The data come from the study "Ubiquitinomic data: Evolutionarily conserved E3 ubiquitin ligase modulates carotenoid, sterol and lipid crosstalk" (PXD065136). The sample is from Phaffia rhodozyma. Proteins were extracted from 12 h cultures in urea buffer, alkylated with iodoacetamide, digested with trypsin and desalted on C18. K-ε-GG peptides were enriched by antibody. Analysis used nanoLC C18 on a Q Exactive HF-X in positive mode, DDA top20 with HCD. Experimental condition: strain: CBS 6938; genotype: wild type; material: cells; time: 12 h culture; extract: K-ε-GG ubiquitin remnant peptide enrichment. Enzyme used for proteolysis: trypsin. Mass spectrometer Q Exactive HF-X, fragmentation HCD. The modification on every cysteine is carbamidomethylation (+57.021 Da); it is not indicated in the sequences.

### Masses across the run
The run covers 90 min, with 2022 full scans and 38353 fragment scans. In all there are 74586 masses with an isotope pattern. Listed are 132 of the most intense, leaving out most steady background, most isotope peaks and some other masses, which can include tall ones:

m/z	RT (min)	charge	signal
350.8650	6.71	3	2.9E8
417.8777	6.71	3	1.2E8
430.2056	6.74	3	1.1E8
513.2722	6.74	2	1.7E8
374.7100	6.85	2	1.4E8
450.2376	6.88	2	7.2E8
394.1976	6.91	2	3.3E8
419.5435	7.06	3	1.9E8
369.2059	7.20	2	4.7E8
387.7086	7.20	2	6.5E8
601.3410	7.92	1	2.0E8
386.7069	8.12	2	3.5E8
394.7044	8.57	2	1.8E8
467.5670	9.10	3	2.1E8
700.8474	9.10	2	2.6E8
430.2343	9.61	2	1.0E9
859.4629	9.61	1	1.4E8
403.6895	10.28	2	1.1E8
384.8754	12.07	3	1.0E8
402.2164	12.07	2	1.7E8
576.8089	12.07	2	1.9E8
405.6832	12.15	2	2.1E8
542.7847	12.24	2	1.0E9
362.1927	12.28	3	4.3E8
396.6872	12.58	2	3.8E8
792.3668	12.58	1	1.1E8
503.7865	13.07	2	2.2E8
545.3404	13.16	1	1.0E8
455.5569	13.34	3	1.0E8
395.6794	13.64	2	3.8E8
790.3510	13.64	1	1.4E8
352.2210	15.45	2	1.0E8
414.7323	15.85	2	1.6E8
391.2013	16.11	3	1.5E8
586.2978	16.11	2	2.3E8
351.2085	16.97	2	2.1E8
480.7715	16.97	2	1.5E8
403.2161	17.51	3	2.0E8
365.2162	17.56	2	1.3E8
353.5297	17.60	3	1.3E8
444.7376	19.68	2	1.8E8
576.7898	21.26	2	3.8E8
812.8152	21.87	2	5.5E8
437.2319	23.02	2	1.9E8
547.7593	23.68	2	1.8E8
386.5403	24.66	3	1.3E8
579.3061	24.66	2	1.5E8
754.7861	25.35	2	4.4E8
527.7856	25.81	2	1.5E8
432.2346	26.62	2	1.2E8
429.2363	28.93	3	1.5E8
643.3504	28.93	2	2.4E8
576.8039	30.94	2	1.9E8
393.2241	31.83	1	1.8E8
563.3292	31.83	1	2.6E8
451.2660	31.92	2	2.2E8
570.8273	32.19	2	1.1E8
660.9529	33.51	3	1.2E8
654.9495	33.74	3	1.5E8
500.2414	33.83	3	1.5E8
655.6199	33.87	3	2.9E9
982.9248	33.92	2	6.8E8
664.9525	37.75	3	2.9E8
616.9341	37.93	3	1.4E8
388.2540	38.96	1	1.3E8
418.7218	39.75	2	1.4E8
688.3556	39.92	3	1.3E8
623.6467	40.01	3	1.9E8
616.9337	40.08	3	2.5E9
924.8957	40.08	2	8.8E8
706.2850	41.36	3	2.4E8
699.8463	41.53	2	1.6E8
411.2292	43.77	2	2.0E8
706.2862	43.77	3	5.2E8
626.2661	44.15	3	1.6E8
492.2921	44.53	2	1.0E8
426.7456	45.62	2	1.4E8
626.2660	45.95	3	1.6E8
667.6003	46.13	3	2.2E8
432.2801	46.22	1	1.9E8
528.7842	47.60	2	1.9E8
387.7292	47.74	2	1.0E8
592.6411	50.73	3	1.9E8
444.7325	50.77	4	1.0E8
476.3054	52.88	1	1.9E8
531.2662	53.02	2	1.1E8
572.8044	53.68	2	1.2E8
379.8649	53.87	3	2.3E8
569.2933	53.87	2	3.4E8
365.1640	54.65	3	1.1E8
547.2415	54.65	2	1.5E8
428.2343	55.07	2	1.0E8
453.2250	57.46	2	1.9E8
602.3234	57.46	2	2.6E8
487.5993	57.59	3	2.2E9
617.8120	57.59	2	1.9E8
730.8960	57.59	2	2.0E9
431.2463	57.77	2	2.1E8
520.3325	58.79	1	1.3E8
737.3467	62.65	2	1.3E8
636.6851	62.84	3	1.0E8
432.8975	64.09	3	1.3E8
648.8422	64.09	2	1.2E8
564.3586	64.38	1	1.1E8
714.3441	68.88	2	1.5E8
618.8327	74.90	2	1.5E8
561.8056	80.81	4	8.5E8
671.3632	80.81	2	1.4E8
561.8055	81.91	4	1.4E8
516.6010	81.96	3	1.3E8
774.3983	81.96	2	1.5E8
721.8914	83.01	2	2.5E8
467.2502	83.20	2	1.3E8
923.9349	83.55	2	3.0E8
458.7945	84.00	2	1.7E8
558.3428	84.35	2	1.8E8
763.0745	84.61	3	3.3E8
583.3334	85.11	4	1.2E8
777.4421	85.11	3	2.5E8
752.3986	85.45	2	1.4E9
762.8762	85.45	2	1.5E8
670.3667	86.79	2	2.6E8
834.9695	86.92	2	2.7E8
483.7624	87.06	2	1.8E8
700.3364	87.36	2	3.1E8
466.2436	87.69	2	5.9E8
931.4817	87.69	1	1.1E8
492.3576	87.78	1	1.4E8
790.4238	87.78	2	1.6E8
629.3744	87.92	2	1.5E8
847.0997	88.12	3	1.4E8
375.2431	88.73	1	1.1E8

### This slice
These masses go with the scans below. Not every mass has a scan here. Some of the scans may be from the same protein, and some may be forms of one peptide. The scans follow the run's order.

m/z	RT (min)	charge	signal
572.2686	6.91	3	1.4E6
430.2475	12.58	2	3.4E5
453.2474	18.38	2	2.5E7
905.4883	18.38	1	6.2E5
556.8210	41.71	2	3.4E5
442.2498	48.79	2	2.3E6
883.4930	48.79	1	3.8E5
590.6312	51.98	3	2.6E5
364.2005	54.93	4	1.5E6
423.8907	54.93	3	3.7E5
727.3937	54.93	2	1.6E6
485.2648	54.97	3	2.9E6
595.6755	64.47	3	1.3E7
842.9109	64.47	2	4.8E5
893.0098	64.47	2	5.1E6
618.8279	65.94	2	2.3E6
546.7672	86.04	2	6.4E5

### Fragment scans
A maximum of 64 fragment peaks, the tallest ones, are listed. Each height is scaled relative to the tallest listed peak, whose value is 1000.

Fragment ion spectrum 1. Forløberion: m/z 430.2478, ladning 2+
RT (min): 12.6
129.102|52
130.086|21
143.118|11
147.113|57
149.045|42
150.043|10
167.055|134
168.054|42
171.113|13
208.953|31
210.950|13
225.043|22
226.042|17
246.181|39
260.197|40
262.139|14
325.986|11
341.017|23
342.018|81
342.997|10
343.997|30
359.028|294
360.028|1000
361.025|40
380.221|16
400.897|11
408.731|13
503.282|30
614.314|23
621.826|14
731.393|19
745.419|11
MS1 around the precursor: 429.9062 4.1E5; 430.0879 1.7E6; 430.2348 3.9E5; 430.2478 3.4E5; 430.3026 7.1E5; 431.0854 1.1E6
Interpretation: KGIEADVK
Confidence: medium, 65%
Alternatives: another sequence or form [very low, 35%]
Ions assigned:
129.102|52 <y1-H2O>
130.086|21 <y1-NH3>
143.118|11 <unknown>
147.113|57 <y1>
149.045|42 <unknown>
150.043|10 <unknown>
167.055|134 <unknown>
168.054|42 <unknown>
171.113|13 <unknown>
208.953|31 <unknown>
210.950|13 <unknown>
225.043|22 <unknown>
226.042|17 <unknown>
246.181|39 <y2>
260.197|40 <unknown>
262.139|14 <unknown>
325.986|11 <unknown>
341.017|23 <unknown>
342.018|81 <unknown>
342.997|10 <unknown>
343.997|30 <unknown>
359.028|294 <unknown>
360.028|1000 <unknown>
361.025|40 <unknown>
380.221|16 <unknown>
400.897|11 <unknown>
408.731|13 <unknown>
503.282|30 <unknown>
614.314|23 <b6>
621.826|14 <unknown>
731.393|19 <y7>
745.419|11 <unknown>

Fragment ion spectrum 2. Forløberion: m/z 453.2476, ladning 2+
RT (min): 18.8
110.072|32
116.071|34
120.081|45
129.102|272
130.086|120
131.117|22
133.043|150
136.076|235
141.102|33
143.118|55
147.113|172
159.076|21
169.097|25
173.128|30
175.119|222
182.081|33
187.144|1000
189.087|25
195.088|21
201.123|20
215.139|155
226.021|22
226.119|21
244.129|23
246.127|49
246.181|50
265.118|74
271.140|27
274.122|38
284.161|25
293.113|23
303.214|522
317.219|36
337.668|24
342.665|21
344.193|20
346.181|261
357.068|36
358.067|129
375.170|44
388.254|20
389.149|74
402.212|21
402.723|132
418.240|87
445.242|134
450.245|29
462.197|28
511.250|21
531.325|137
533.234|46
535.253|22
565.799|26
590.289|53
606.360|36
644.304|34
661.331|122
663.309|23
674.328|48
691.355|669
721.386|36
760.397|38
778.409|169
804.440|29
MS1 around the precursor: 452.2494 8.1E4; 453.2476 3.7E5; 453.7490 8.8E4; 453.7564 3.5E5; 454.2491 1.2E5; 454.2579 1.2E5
Interpretation: TLCIDKR
Confidence: high, 99%
Alternatives: nothing close
Ions assigned:
110.072|32 <unknown>
116.071|34 <unknown>
120.081|45 <unknown>
129.102|272 <unknown>
130.086|120 <unknown>
131.117|22 <unknown>
133.043|150 <imm(C(cam))>
136.076|235 <unknown>
141.102|33 <unknown>
143.118|55 <unknown>
147.113|172 <unknown>
159.076|21 <unknown>
169.097|25 <unknown>
173.128|30 <unknown>
175.119|222 <y1>
182.081|33 <unknown>
187.144|1000 <a2>
189.087|25 <unknown>
195.088|21 <unknown>
201.123|20 <unknown>
215.139|155 <b2>
226.021|22 <unknown>
226.119|21 <unknown>
244.129|23 <int DK>
246.127|49 <int LC-CO>
246.181|50 <unknown>
265.118|74 <unknown>
271.140|27 <unknown>
274.122|38 <int LC>
284.161|25 <unknown>
293.113|23 <unknown>
303.214|522 <y2>
317.219|36 <unknown>
337.668|24 <y5-NH3++>
342.665|21 <unknown>
344.193|20 <unknown>
346.181|261 <y5++>
357.068|36 <unknown>
358.067|129 <unknown>
375.170|44 <b3>
388.254|20 <unknown>
389.149|74 <int CID>
402.212|21 <unknown>
402.723|132 <y6++>
418.240|87 <y3>
445.242|134 <unknown>
450.245|29 <unknown>
462.197|28 <unknown>
511.250|21 <unknown>
531.325|137 <y4>
533.234|46 <unknown>
535.253|22 <unknown>
565.799|26 <unknown>
590.289|53 <unknown>
606.360|36 <unknown>
644.304|34 <unknown>
661.331|122 <unknown>
663.309|23 <unknown>
674.328|48 <y5-NH3>
691.355|669 <y5>
721.386|36 <unknown>
760.397|38 <unknown>
778.409|169 <unknown>
804.440|29 <y6>

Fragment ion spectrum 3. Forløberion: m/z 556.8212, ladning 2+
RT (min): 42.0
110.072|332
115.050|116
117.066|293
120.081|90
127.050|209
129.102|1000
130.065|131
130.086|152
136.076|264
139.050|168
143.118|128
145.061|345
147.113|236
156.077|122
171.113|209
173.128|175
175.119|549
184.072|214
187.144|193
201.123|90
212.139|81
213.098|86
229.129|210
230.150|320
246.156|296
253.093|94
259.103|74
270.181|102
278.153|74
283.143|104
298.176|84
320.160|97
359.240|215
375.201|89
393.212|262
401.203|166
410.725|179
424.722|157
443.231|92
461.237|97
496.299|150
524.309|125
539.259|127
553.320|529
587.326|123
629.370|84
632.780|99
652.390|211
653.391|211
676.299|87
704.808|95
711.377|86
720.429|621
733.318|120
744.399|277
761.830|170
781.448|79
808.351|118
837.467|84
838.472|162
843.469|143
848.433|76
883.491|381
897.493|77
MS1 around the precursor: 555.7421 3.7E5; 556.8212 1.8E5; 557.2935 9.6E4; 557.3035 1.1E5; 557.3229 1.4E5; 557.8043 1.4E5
Interpretation: TKYPVTYLK
Confidence: high, 98%
Alternatives: nothing close
Ions assigned:
110.072|332 <unknown>
115.050|116 <unknown>
117.066|293 <unknown>
120.081|90 <unknown>
127.050|209 <unknown>
129.102|1000 <y1-H2O>
130.065|131 <unknown>
130.086|152 <y1-NH3>
136.076|264 <imm(Y)>
139.050|168 <unknown>
143.118|128 <unknown>
145.061|345 <unknown>
147.113|236 <y1>
156.077|122 <unknown>
171.113|209 <unknown>
173.128|175 <unknown>
175.119|549 <unknown>
184.072|214 <unknown>
187.144|193 <unknown>
201.123|90 <unknown>
212.139|81 <b2-H2O>
213.098|86 <unknown>
229.129|210 <unknown>
230.150|320 <b2>
246.156|296 <unknown>
253.093|94 <unknown>
259.103|74 <unknown>
270.181|102 <unknown>
278.153|74 <unknown>
283.143|104 <unknown>
298.176|84 <int PVT>
320.160|97 <unknown>
359.240|215 <unknown>
375.201|89 <b3-H2O>
393.212|262 <b3>
401.203|166 <unknown>
410.725|179 <unknown>
424.722|157 <unknown>
443.231|92 <unknown>
461.237|97 <int YPVT>
496.299|150 <unknown>
524.309|125 <y4>
539.259|127 <unknown>
553.320|529 <unknown>
587.326|123 <unknown>
629.370|84 <unknown>
632.780|99 <unknown>
652.390|211 <unknown>
653.391|211 <unknown>
676.299|87 <unknown>
704.808|95 <unknown>
711.377|86 <unknown>
720.429|621 <y6>
733.318|120 <unknown>
744.399|277 <unknown>
761.830|170 <unknown>
781.448|79 <unknown>
808.351|118 <unknown>
837.467|84 <unknown>
838.472|162 <unknown>
843.469|143 <unknown>
848.433|76 <unknown>
883.491|381 <y7>
897.493|77 <unknown>

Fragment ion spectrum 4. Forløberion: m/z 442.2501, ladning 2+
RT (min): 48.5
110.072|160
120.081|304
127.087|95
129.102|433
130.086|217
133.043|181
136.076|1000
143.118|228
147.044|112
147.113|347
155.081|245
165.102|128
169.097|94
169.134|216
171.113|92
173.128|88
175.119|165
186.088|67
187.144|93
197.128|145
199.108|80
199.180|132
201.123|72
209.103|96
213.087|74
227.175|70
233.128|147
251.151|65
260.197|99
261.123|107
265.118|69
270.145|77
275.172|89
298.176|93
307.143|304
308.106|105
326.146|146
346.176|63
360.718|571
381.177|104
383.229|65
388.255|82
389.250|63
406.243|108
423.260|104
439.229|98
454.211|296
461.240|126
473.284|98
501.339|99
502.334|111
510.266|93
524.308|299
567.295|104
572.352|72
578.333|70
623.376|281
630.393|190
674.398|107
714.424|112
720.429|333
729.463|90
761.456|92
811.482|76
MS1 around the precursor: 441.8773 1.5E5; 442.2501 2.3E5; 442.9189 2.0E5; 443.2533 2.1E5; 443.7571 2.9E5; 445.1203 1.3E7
Relative to scan 3, the neutral mass is about 229.14 Da lighter. Shared peaks include scan 3's y1, y4 and y6.
Interpretation: YPVTYLK
Confidence: high, 99%
Alternatives: nothing close
Ions assigned:
110.072|160 <unknown>
120.081|304 <unknown>
127.087|95 <unknown>
129.102|433 <y1-H2O>
130.086|217 <y1-NH3>
133.043|181 <unknown>
136.076|1000 <imm(Y)>
143.118|228 <unknown>
147.044|112 <unknown>
147.113|347 <y1>
155.081|245 <unknown>
165.102|128 <unknown>
169.097|94 <unknown>
169.134|216 <unknown>
171.113|92 <unknown>
173.128|88 <unknown>
175.119|165 <unknown>
186.088|67 <unknown>
187.144|93 <unknown>
197.128|145 <unknown>
199.108|80 <unknown>
199.180|132 <unknown>
201.123|72 <unknown>
209.103|96 <unknown>
213.087|74 <unknown>
227.175|70 <unknown>
233.128|147 <a2>
251.151|65 <unknown>
260.197|99 <y2>
261.123|107 <b2>
265.118|69 <unknown>
270.145|77 <unknown>
275.172|89 <unknown>
298.176|93 <int PVT>
307.143|304 <unknown>
308.106|105 <unknown>
326.146|146 <unknown>
346.176|63 <unknown>
360.718|571 <y6++>
381.177|104 <unknown>
383.229|65 <unknown>
388.255|82 <unknown>
389.250|63 <unknown>
406.243|108 <unknown>
423.260|104 <y3>
439.229|98 <unknown>
454.211|296 <unknown>
461.240|126 <b4>
473.284|98 <unknown>
501.339|99 <unknown>
502.334|111 <unknown>
510.266|93 <unknown>
524.308|299 <y4>
567.295|104 <unknown>
572.352|72 <unknown>
578.333|70 <unknown>
623.376|281 <y5>
630.393|190 <unknown>
674.398|107 <unknown>
714.424|112 <unknown>
720.429|333 <y6>
729.463|90 <unknown>
761.456|92 <unknown>
811.482|76 <unknown>
Probable second peptide in the scan: TSHLASCIFCK [z=3] - y2 307.143, b3 326.146, b4 439.229, y3 454.211, b5 510.266, y4 567.295

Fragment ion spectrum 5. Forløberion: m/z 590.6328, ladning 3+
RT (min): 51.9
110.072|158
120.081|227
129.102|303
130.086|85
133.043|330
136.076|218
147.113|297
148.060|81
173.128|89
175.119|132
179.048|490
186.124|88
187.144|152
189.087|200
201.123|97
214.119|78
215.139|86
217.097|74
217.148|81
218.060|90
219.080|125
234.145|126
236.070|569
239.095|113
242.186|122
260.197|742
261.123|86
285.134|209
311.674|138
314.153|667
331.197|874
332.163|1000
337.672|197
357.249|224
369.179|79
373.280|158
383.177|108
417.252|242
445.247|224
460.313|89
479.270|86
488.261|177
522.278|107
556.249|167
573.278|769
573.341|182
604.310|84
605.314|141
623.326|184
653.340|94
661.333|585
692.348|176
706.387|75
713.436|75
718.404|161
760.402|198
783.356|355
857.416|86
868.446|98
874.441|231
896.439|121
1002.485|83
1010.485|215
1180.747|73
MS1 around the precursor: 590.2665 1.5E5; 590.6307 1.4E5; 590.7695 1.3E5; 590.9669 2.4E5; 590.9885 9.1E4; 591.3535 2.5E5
Interpretation: RGPPGGTCLNVGCIPSK
Confidence: high, 99%
Alternatives: nothing close
Ions assigned:
110.072|158 <unknown>
120.081|227 <unknown>
129.102|303 <y1-H2O>
130.086|85 <y1-NH3>
133.043|330 <imm(C(cam))>
136.076|218 <unknown>
147.113|297 <y1>
148.060|81 <unknown>
173.128|89 <unknown>
175.119|132 <unknown>
179.048|490 <unknown>
186.124|88 <unknown>
187.144|152 <unknown>
189.087|200 <unknown>
201.123|97 <unknown>
214.119|78 <unknown>
215.139|86 <unknown>
217.097|74 <unknown>
217.148|81 <unknown>
218.060|90 <unknown>
219.080|125 <unknown>
234.145|126 <y2>
236.070|569 <unknown>
239.095|113 <unknown>
242.186|122 <unknown>
260.197|742 <unknown>
261.123|86 <unknown>
285.134|209 <unknown>
311.674|138 <unknown>
314.153|667 <unknown>
331.197|874 <y3>
332.163|1000 <unknown>
337.672|197 <unknown>
357.249|224 <unknown>
369.179|79 <unknown>
373.280|158 <unknown>
383.177|108 <b8-H2O++>
417.252|242 <unknown>
445.247|224 <unknown>
460.313|89 <unknown>
479.270|86 <unknown>
488.261|177 <unknown>
522.278|107 <b6>
556.249|167 <unknown>
573.278|769 <unknown>
573.341|182 <unknown>
604.310|84 <y5>
605.314|141 <b7-H2O>
623.326|184 <b7>
653.340|94 <unknown>
661.333|585 <y6>
692.348|176 <unknown>
706.387|75 <unknown>
713.436|75 <unknown>
718.404|161 <unknown>
760.402|198 <y7>
783.356|355 <b8>
857.416|86 <y8-NH3>
868.446|98 <a9>
874.441|231 <y8>
896.439|121 <b9>
1002.485|83 <unknown>
1010.485|215 <b10>
1180.747|73 <unknown>

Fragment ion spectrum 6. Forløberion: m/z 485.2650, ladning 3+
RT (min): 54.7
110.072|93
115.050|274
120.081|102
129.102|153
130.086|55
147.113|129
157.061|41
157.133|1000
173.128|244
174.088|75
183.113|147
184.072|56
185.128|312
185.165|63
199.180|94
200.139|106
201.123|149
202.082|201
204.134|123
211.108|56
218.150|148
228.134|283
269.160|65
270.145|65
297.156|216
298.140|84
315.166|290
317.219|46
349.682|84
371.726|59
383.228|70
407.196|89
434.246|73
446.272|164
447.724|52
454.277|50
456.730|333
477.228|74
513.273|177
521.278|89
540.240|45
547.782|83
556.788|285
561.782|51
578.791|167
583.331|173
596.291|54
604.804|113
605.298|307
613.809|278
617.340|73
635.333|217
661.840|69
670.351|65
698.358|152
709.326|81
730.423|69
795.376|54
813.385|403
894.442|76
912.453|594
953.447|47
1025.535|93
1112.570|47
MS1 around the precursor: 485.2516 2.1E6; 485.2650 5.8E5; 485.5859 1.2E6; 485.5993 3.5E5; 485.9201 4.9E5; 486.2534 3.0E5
Interpretation: ALLDSSHLYHVAK
Confidence: high, 99%
Alternatives: nothing close
Ions assigned:
110.072|93 <imm(H)>
115.050|274 <unknown>
120.081|102 <unknown>
129.102|153 <y1-H2O>
130.086|55 <y1-NH3>
147.113|129 <y1>
157.061|41 <unknown>
157.133|1000 <a2>
173.128|244 <unknown>
174.088|75 <unknown>
183.113|147 <unknown>
184.072|56 <unknown>
185.128|312 <b2>
185.165|63 <unknown>
199.180|94 <unknown>
200.139|106 <y2-H2O>
201.123|149 <y2-NH3>
202.082|201 <unknown>
204.134|123 <unknown>
211.108|56 <unknown>
218.150|148 <y2>
228.134|283 <unknown>
269.160|65 <unknown>
270.145|65 <unknown>
297.156|216 <unknown>
298.140|84 <unknown>
315.166|290 <unknown>
317.219|46 <y3>
349.682|84 <unknown>
371.726|59 <unknown>
383.228|70 <unknown>
407.196|89 <unknown>
434.246|73 <y7++>
446.272|164 <unknown>
447.724|52 <unknown>
454.277|50 <y4>
456.730|333 <unknown>
477.228|74 <unknown>
513.273|177 <unknown>
521.278|89 <y9++>
540.240|45 <unknown>
547.782|83 <unknown>
556.788|285 <unknown>
561.782|51 <unknown>
578.791|167 <y10++>
583.331|173 <unknown>
596.291|54 <unknown>
604.804|113 <unknown>
605.298|307 <unknown>
613.809|278 <unknown>
617.340|73 <y5>
635.333|217 <y11++>
661.840|69 <unknown>
670.351|65 <unknown>
698.358|152 <unknown>
709.326|81 <unknown>
730.423|69 <y6>
795.376|54 <unknown>
813.385|403 <unknown>
894.442|76 <unknown>
912.453|594 <unknown>
953.447|47 <unknown>
1025.535|93 <unknown>
1112.570|47 <unknown>

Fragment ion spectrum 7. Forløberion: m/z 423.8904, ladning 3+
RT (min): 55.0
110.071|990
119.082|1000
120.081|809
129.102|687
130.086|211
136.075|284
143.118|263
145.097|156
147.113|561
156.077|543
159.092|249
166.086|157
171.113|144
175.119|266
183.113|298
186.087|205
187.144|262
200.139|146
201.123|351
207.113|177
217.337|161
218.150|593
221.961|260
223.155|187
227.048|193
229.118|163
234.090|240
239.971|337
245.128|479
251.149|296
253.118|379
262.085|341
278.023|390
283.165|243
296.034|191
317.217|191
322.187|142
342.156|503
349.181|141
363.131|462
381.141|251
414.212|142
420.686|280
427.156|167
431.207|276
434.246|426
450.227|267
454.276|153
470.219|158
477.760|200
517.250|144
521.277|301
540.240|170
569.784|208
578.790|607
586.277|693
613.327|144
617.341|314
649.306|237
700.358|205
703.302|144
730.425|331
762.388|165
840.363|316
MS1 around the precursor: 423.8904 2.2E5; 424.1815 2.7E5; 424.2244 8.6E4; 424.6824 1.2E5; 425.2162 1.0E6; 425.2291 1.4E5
Against scan 6, this peptide measures about 184.12 Da lighter. Recurring here: scan 6's y2, y3, y4, y5, y6, y7++, y9++ and y10++.
Interpretation: LDSSHLYHVAK
Confidence: high, 99%
Alternatives: nothing close
Ions assigned:
110.071|990 <imm(H)>
119.082|1000 <unknown>
120.081|809 <unknown>
129.102|687 <y1-H2O>
130.086|211 <y1-NH3>
136.075|284 <imm(Y)>
143.118|263 <unknown>
145.097|156 <unknown>
147.113|561 <y1>
156.077|543 <unknown>
159.092|249 <unknown>
166.086|157 <unknown>
171.113|144 <unknown>
175.119|266 <unknown>
183.113|298 <unknown>
186.087|205 <unknown>
187.144|262 <unknown>
200.139|146 <y2-H2O>
201.123|351 <a2>
207.113|177 <unknown>
217.337|161 <unknown>
218.150|593 <y2>
221.961|260 <unknown>
223.155|187 <unknown>
227.048|193 <unknown>
229.118|163 <b2>
234.090|240 <unknown>
239.971|337 <unknown>
245.128|479 <unknown>
251.149|296 <unknown>
253.118|379 <unknown>
262.085|341 <unknown>
278.023|390 <unknown>
283.165|243 <unknown>
296.034|191 <unknown>
317.217|191 <y3>
322.187|142 <unknown>
342.156|503 <unknown>
349.181|141 <unknown>
363.131|462 <unknown>
381.141|251 <unknown>
414.212|142 <int HLY>
420.686|280 <unknown>
427.156|167 <int DSSH>
431.207|276 <unknown>
434.246|426 <y7++>
450.227|267 <unknown>
454.276|153 <y4>
470.219|158 <unknown>
477.760|200 <y8++>
517.250|144 <unknown>
521.277|301 <y9++>
540.240|170 <b5>
569.784|208 <y10-H2O++>
578.790|607 <y10++>
586.277|693 <unknown>
613.327|144 <unknown>
617.341|314 <y5>
649.306|237 <unknown>
700.358|205 <unknown>
703.302|144 <unknown>
730.425|331 <y6>
762.388|165 <unknown>
840.363|316 <unknown>

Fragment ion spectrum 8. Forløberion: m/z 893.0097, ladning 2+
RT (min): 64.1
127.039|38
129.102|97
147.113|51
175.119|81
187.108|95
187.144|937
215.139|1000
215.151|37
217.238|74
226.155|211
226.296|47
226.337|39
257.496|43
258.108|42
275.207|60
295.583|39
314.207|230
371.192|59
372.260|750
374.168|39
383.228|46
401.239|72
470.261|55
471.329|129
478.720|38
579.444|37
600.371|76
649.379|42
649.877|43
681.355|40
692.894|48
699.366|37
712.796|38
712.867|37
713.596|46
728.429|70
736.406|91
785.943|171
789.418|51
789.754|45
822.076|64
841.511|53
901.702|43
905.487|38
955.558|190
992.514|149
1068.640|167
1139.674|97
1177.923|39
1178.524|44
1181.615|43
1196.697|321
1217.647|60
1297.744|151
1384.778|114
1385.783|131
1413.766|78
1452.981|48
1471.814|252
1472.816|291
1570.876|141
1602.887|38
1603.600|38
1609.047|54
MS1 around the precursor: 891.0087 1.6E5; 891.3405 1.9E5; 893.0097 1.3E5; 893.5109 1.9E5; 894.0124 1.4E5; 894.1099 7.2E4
Interpretation: TIVSSTGALNLQEVPKK
Confidence: high, 99%
Alternatives: nothing close
Ions assigned:
127.039|38 <unknown>
129.102|97 <y1-H2O>
147.113|51 <y1>
175.119|81 <unknown>
187.108|95 <int VS>
187.144|937 <a2>
215.139|1000 <b2>
215.151|37 <unknown>
217.238|74 <unknown>
226.155|211 <int PK>
226.296|47 <unknown>
226.337|39 <unknown>
257.496|43 <unknown>
258.108|42 <int QE>
275.207|60 <y2>
295.583|39 <unknown>
314.207|230 <b3>
371.192|59 <int LQE>
372.260|750 <y3>
374.168|39 <unknown>
383.228|46 <b4-H2O>
401.239|72 <b4>
470.261|55 <b5-H2O>
471.329|129 <y4>
478.720|38 <unknown>
579.444|37 <unknown>
600.371|76 <y5>
649.379|42 <y12++>
649.877|43 <y12++ isotope>
681.355|40 <unknown>
692.894|48 <y13++>
699.366|37 <b8-H2O>
712.796|38 <unknown>
712.867|37 <unknown>
713.596|46 <unknown>
728.429|70 <y6>
736.406|91 <y14++>
785.943|171 <y15++>
789.418|51 <unknown>
789.754|45 <unknown>
822.076|64 <unknown>
841.511|53 <y7>
901.702|43 <unknown>
905.487|38 <unknown>
955.558|190 <y8>
992.514|149 <unknown>
1068.640|167 <y9>
1139.674|97 <y10>
1177.923|39 <unknown>
1178.524|44 <unknown>
1181.615|43 <unknown>
1196.697|321 <y11>
1217.647|60 <unknown>
1297.744|151 <y12>
1384.778|114 <y13>
1385.783|131 <y13 isotope>
1413.766|78 <b14>
1452.981|48 <unknown>
1471.814|252 <y14>
1472.816|291 <y14 isotope>
1570.876|141 <y15>
1602.887|38 <unknown>
1603.600|38 <unknown>
1609.047|54 <unknown>

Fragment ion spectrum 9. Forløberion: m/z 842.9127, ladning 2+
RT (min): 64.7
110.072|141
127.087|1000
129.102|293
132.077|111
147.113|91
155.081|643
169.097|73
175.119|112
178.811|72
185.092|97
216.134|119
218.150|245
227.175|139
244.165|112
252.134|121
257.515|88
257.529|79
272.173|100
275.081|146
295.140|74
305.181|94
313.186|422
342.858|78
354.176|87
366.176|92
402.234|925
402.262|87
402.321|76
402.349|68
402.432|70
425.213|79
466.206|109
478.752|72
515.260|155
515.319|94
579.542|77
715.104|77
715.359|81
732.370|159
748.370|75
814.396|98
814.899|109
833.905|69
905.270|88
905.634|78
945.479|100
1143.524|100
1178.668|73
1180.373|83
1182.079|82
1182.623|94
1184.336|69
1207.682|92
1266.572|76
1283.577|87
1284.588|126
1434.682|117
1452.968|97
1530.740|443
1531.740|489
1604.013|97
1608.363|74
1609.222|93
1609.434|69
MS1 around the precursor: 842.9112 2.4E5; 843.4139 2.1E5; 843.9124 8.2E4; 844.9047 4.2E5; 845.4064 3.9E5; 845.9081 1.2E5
Interpretation: GPPGGTCLNVGCIPSKA
Confidence: high, 99%
Alternatives: nothing close
Ions assigned:
110.072|141 <unknown>
127.087|1000 <a2>
129.102|293 <unknown>
132.077|111 <unknown>
147.113|91 <unknown>
155.081|643 <b2>
169.097|73 <unknown>
175.119|112 <unknown>
178.811|72 <unknown>
185.092|97 <int PS>
216.134|119 <int SK>
218.150|245 <y2>
227.175|139 <unknown>
244.165|112 <unknown>
252.134|121 <b3>
257.515|88 <unknown>
257.529|79 <unknown>
272.173|100 <unknown>
275.081|146 <unknown>
295.140|74 <unknown>
305.181|94 <y3>
313.186|422 <int PSK>
342.858|78 <unknown>
354.176|87 <unknown>
366.176|92 <b5>
402.234|925 <y4>
402.262|87 <unknown>
402.321|76 <unknown>
402.349|68 <unknown>
402.432|70 <unknown>
425.213|79 <unknown>
466.206|109 <unknown>
478.752|72 <unknown>
515.260|155 <unknown>
515.319|94 <y5>
579.542|77 <unknown>
715.104|77 <unknown>
715.359|81 <unknown>
732.370|159 <y7>
748.370|75 <unknown>
814.396|98 <y16++>
814.899|109 <y16++ isotope>
833.905|69 <p-H2O++>
905.270|88 <unknown>
905.634|78 <unknown>
945.479|100 <y9>
1143.524|100 <unknown>
1178.668|73 <unknown>
1180.373|83 <unknown>
1182.079|82 <unknown>
1182.623|94 <unknown>
1184.336|69 <unknown>
1207.682|92 <unknown>
1266.572|76 <b13-NH3>
1283.577|87 <b13>
1284.588|126 <b13 isotope>
1434.682|117 <unknown>
1452.968|97 <unknown>
1530.740|443 <y15>
1531.740|489 <y15 isotope>
1604.013|97 <unknown>
1608.363|74 <unknown>
1609.222|93 <unknown>
1609.434|69 <unknown>

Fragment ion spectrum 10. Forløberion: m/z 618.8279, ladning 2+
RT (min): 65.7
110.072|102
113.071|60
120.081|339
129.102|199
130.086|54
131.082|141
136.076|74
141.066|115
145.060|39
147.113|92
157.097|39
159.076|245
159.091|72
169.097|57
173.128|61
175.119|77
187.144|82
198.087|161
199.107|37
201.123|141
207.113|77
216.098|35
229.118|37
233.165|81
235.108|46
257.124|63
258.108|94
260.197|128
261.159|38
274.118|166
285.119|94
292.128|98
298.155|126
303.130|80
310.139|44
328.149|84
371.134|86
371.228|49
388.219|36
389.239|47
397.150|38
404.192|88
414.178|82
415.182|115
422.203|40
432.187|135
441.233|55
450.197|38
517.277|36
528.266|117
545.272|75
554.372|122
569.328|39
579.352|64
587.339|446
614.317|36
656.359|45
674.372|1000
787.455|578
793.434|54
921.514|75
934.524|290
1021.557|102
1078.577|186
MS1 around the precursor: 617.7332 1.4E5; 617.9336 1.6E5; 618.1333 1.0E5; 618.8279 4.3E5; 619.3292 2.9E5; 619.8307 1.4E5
Interpretation: GTGSFISPTELK
Confidence: high, 99%
Alternatives: nothing close
Ions assigned:
110.072|102 <unknown>
113.071|60 <unknown>
120.081|339 <imm(F)>
129.102|199 <y1-H2O>
130.086|54 <y1-NH3>
131.082|141 <a2>
136.076|74 <unknown>
141.066|115 <b2-H2O>
145.060|39 <int GS>
147.113|92 <y1>
157.097|39 <unknown>
159.076|245 <b2>
159.091|72 <unknown>
169.097|57 <unknown>
173.128|61 <int IS-CO>
175.119|77 <unknown>
187.144|82 <unknown>
198.087|161 <b3-H2O>
199.107|37 <int PT>
201.123|141 <int IS>
207.113|77 <int SF-CO>
216.098|35 <b3>
229.118|37 <unknown>
233.165|81 <int FI-CO>
235.108|46 <int SF>
257.124|63 <unknown>
258.108|94 <unknown>
260.197|128 <y2>
261.159|38 <int FI>
274.118|166 <int GSF-H2O>
285.119|94 <b4-H2O>
292.128|98 <int GSF>
298.155|126 <unknown>
303.130|80 <b4>
310.139|44 <int PTE-H2O>
328.149|84 <int PTE>
371.134|86 <unknown>
371.228|49 <y3-H2O>
388.219|36 <unknown>
389.239|47 <y3>
397.150|38 <unknown>
404.192|88 <unknown>
414.178|82 <unknown>
415.182|115 <int SPTE>
422.203|40 <a5>
432.187|135 <b5-H2O>
441.233|55 <int PTEL>
450.197|38 <b5>
517.277|36 <unknown>
528.266|117 <unknown>
545.272|75 <b6-H2O>
554.372|122 <unknown>
569.328|39 <y5-H2O>
579.352|64 <unknown>
587.339|446 <y5>
614.317|36 <unknown>
656.359|45 <y6-H2O>
674.372|1000 <y6>
787.455|578 <y7>
793.434|54 <unknown>
921.514|75 <unknown>
934.524|290 <y8>
1021.557|102 <y9>
1078.577|186 <y10>

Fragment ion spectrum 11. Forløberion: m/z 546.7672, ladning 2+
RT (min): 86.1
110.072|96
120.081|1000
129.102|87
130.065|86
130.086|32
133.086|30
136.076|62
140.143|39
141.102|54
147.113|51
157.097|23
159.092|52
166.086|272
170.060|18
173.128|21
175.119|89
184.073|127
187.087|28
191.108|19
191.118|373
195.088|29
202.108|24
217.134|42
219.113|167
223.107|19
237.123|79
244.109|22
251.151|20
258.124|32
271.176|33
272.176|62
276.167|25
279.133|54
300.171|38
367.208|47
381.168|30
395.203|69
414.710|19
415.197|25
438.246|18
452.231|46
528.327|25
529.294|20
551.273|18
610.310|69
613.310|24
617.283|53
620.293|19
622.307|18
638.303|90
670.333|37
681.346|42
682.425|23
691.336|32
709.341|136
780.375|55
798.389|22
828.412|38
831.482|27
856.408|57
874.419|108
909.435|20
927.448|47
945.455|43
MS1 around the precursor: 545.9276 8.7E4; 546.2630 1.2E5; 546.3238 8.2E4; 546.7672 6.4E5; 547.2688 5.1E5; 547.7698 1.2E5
Interpretation: no reliable match

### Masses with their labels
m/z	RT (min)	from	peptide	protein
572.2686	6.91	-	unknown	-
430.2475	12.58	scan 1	KGIEADVK (uncertain)	Dihydrolipoyl dehydrogenase (A0A0F7SML6), if the peptide is right
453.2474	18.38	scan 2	TLCIDKR	Dihydrolipoyl dehydrogenase (A0A0F7SML6)
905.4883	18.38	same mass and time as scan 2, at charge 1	TLCIDKR	Dihydrolipoyl dehydrogenase (A0A0F7SML6)
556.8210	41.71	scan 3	TKYPVTYLK	Dihydrolipoyl dehydrogenase (A0A0F7SML6)
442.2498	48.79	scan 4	YPVTYLK	Dihydrolipoyl dehydrogenase (A0A0F7SML6)
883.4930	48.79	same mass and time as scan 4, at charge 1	YPVTYLK	Dihydrolipoyl dehydrogenase (A0A0F7SML6)
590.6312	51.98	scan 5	RGPPGGTCLNVGCIPSK	Dihydrolipoyl dehydrogenase (A0A0F7SML6)
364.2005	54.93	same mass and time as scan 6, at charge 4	ALLDSSHLYHVAK	Dihydrolipoyl dehydrogenase (A0A0F7SML6)
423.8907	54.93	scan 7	LDSSHLYHVAK	Dihydrolipoyl dehydrogenase (A0A0F7SML6)
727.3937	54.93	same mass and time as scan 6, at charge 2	ALLDSSHLYHVAK	Dihydrolipoyl dehydrogenase (A0A0F7SML6)
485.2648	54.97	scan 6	ALLDSSHLYHVAK	Dihydrolipoyl dehydrogenase (A0A0F7SML6)
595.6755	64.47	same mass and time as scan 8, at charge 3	TIVSSTGALNLQEVPKK	Dihydrolipoyl dehydrogenase (A0A0F7SML6)
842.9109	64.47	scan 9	GPPGGTCLNVGCIPSKA	Dihydrolipoyl dehydrogenase (A0A0F7SML6)
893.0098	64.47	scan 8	TIVSSTGALNLQEVPKK	Dihydrolipoyl dehydrogenase (A0A0F7SML6)
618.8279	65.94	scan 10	GTGSFISPTELK	Dihydrolipoyl dehydrogenase (A0A0F7SML6)
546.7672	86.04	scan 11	unknown	-

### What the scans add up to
- Scans 2, 3, 4, 5, 6, 7, 8, 9 and 10: 9 peptides of Dihydrolipoyl dehydrogenase (A0A0F7SML6, Phaffia rhodozyma). These scans cover residues 603-638, 678-698 and 734-750 of its 1042 residues. Scan 1 may belong here too.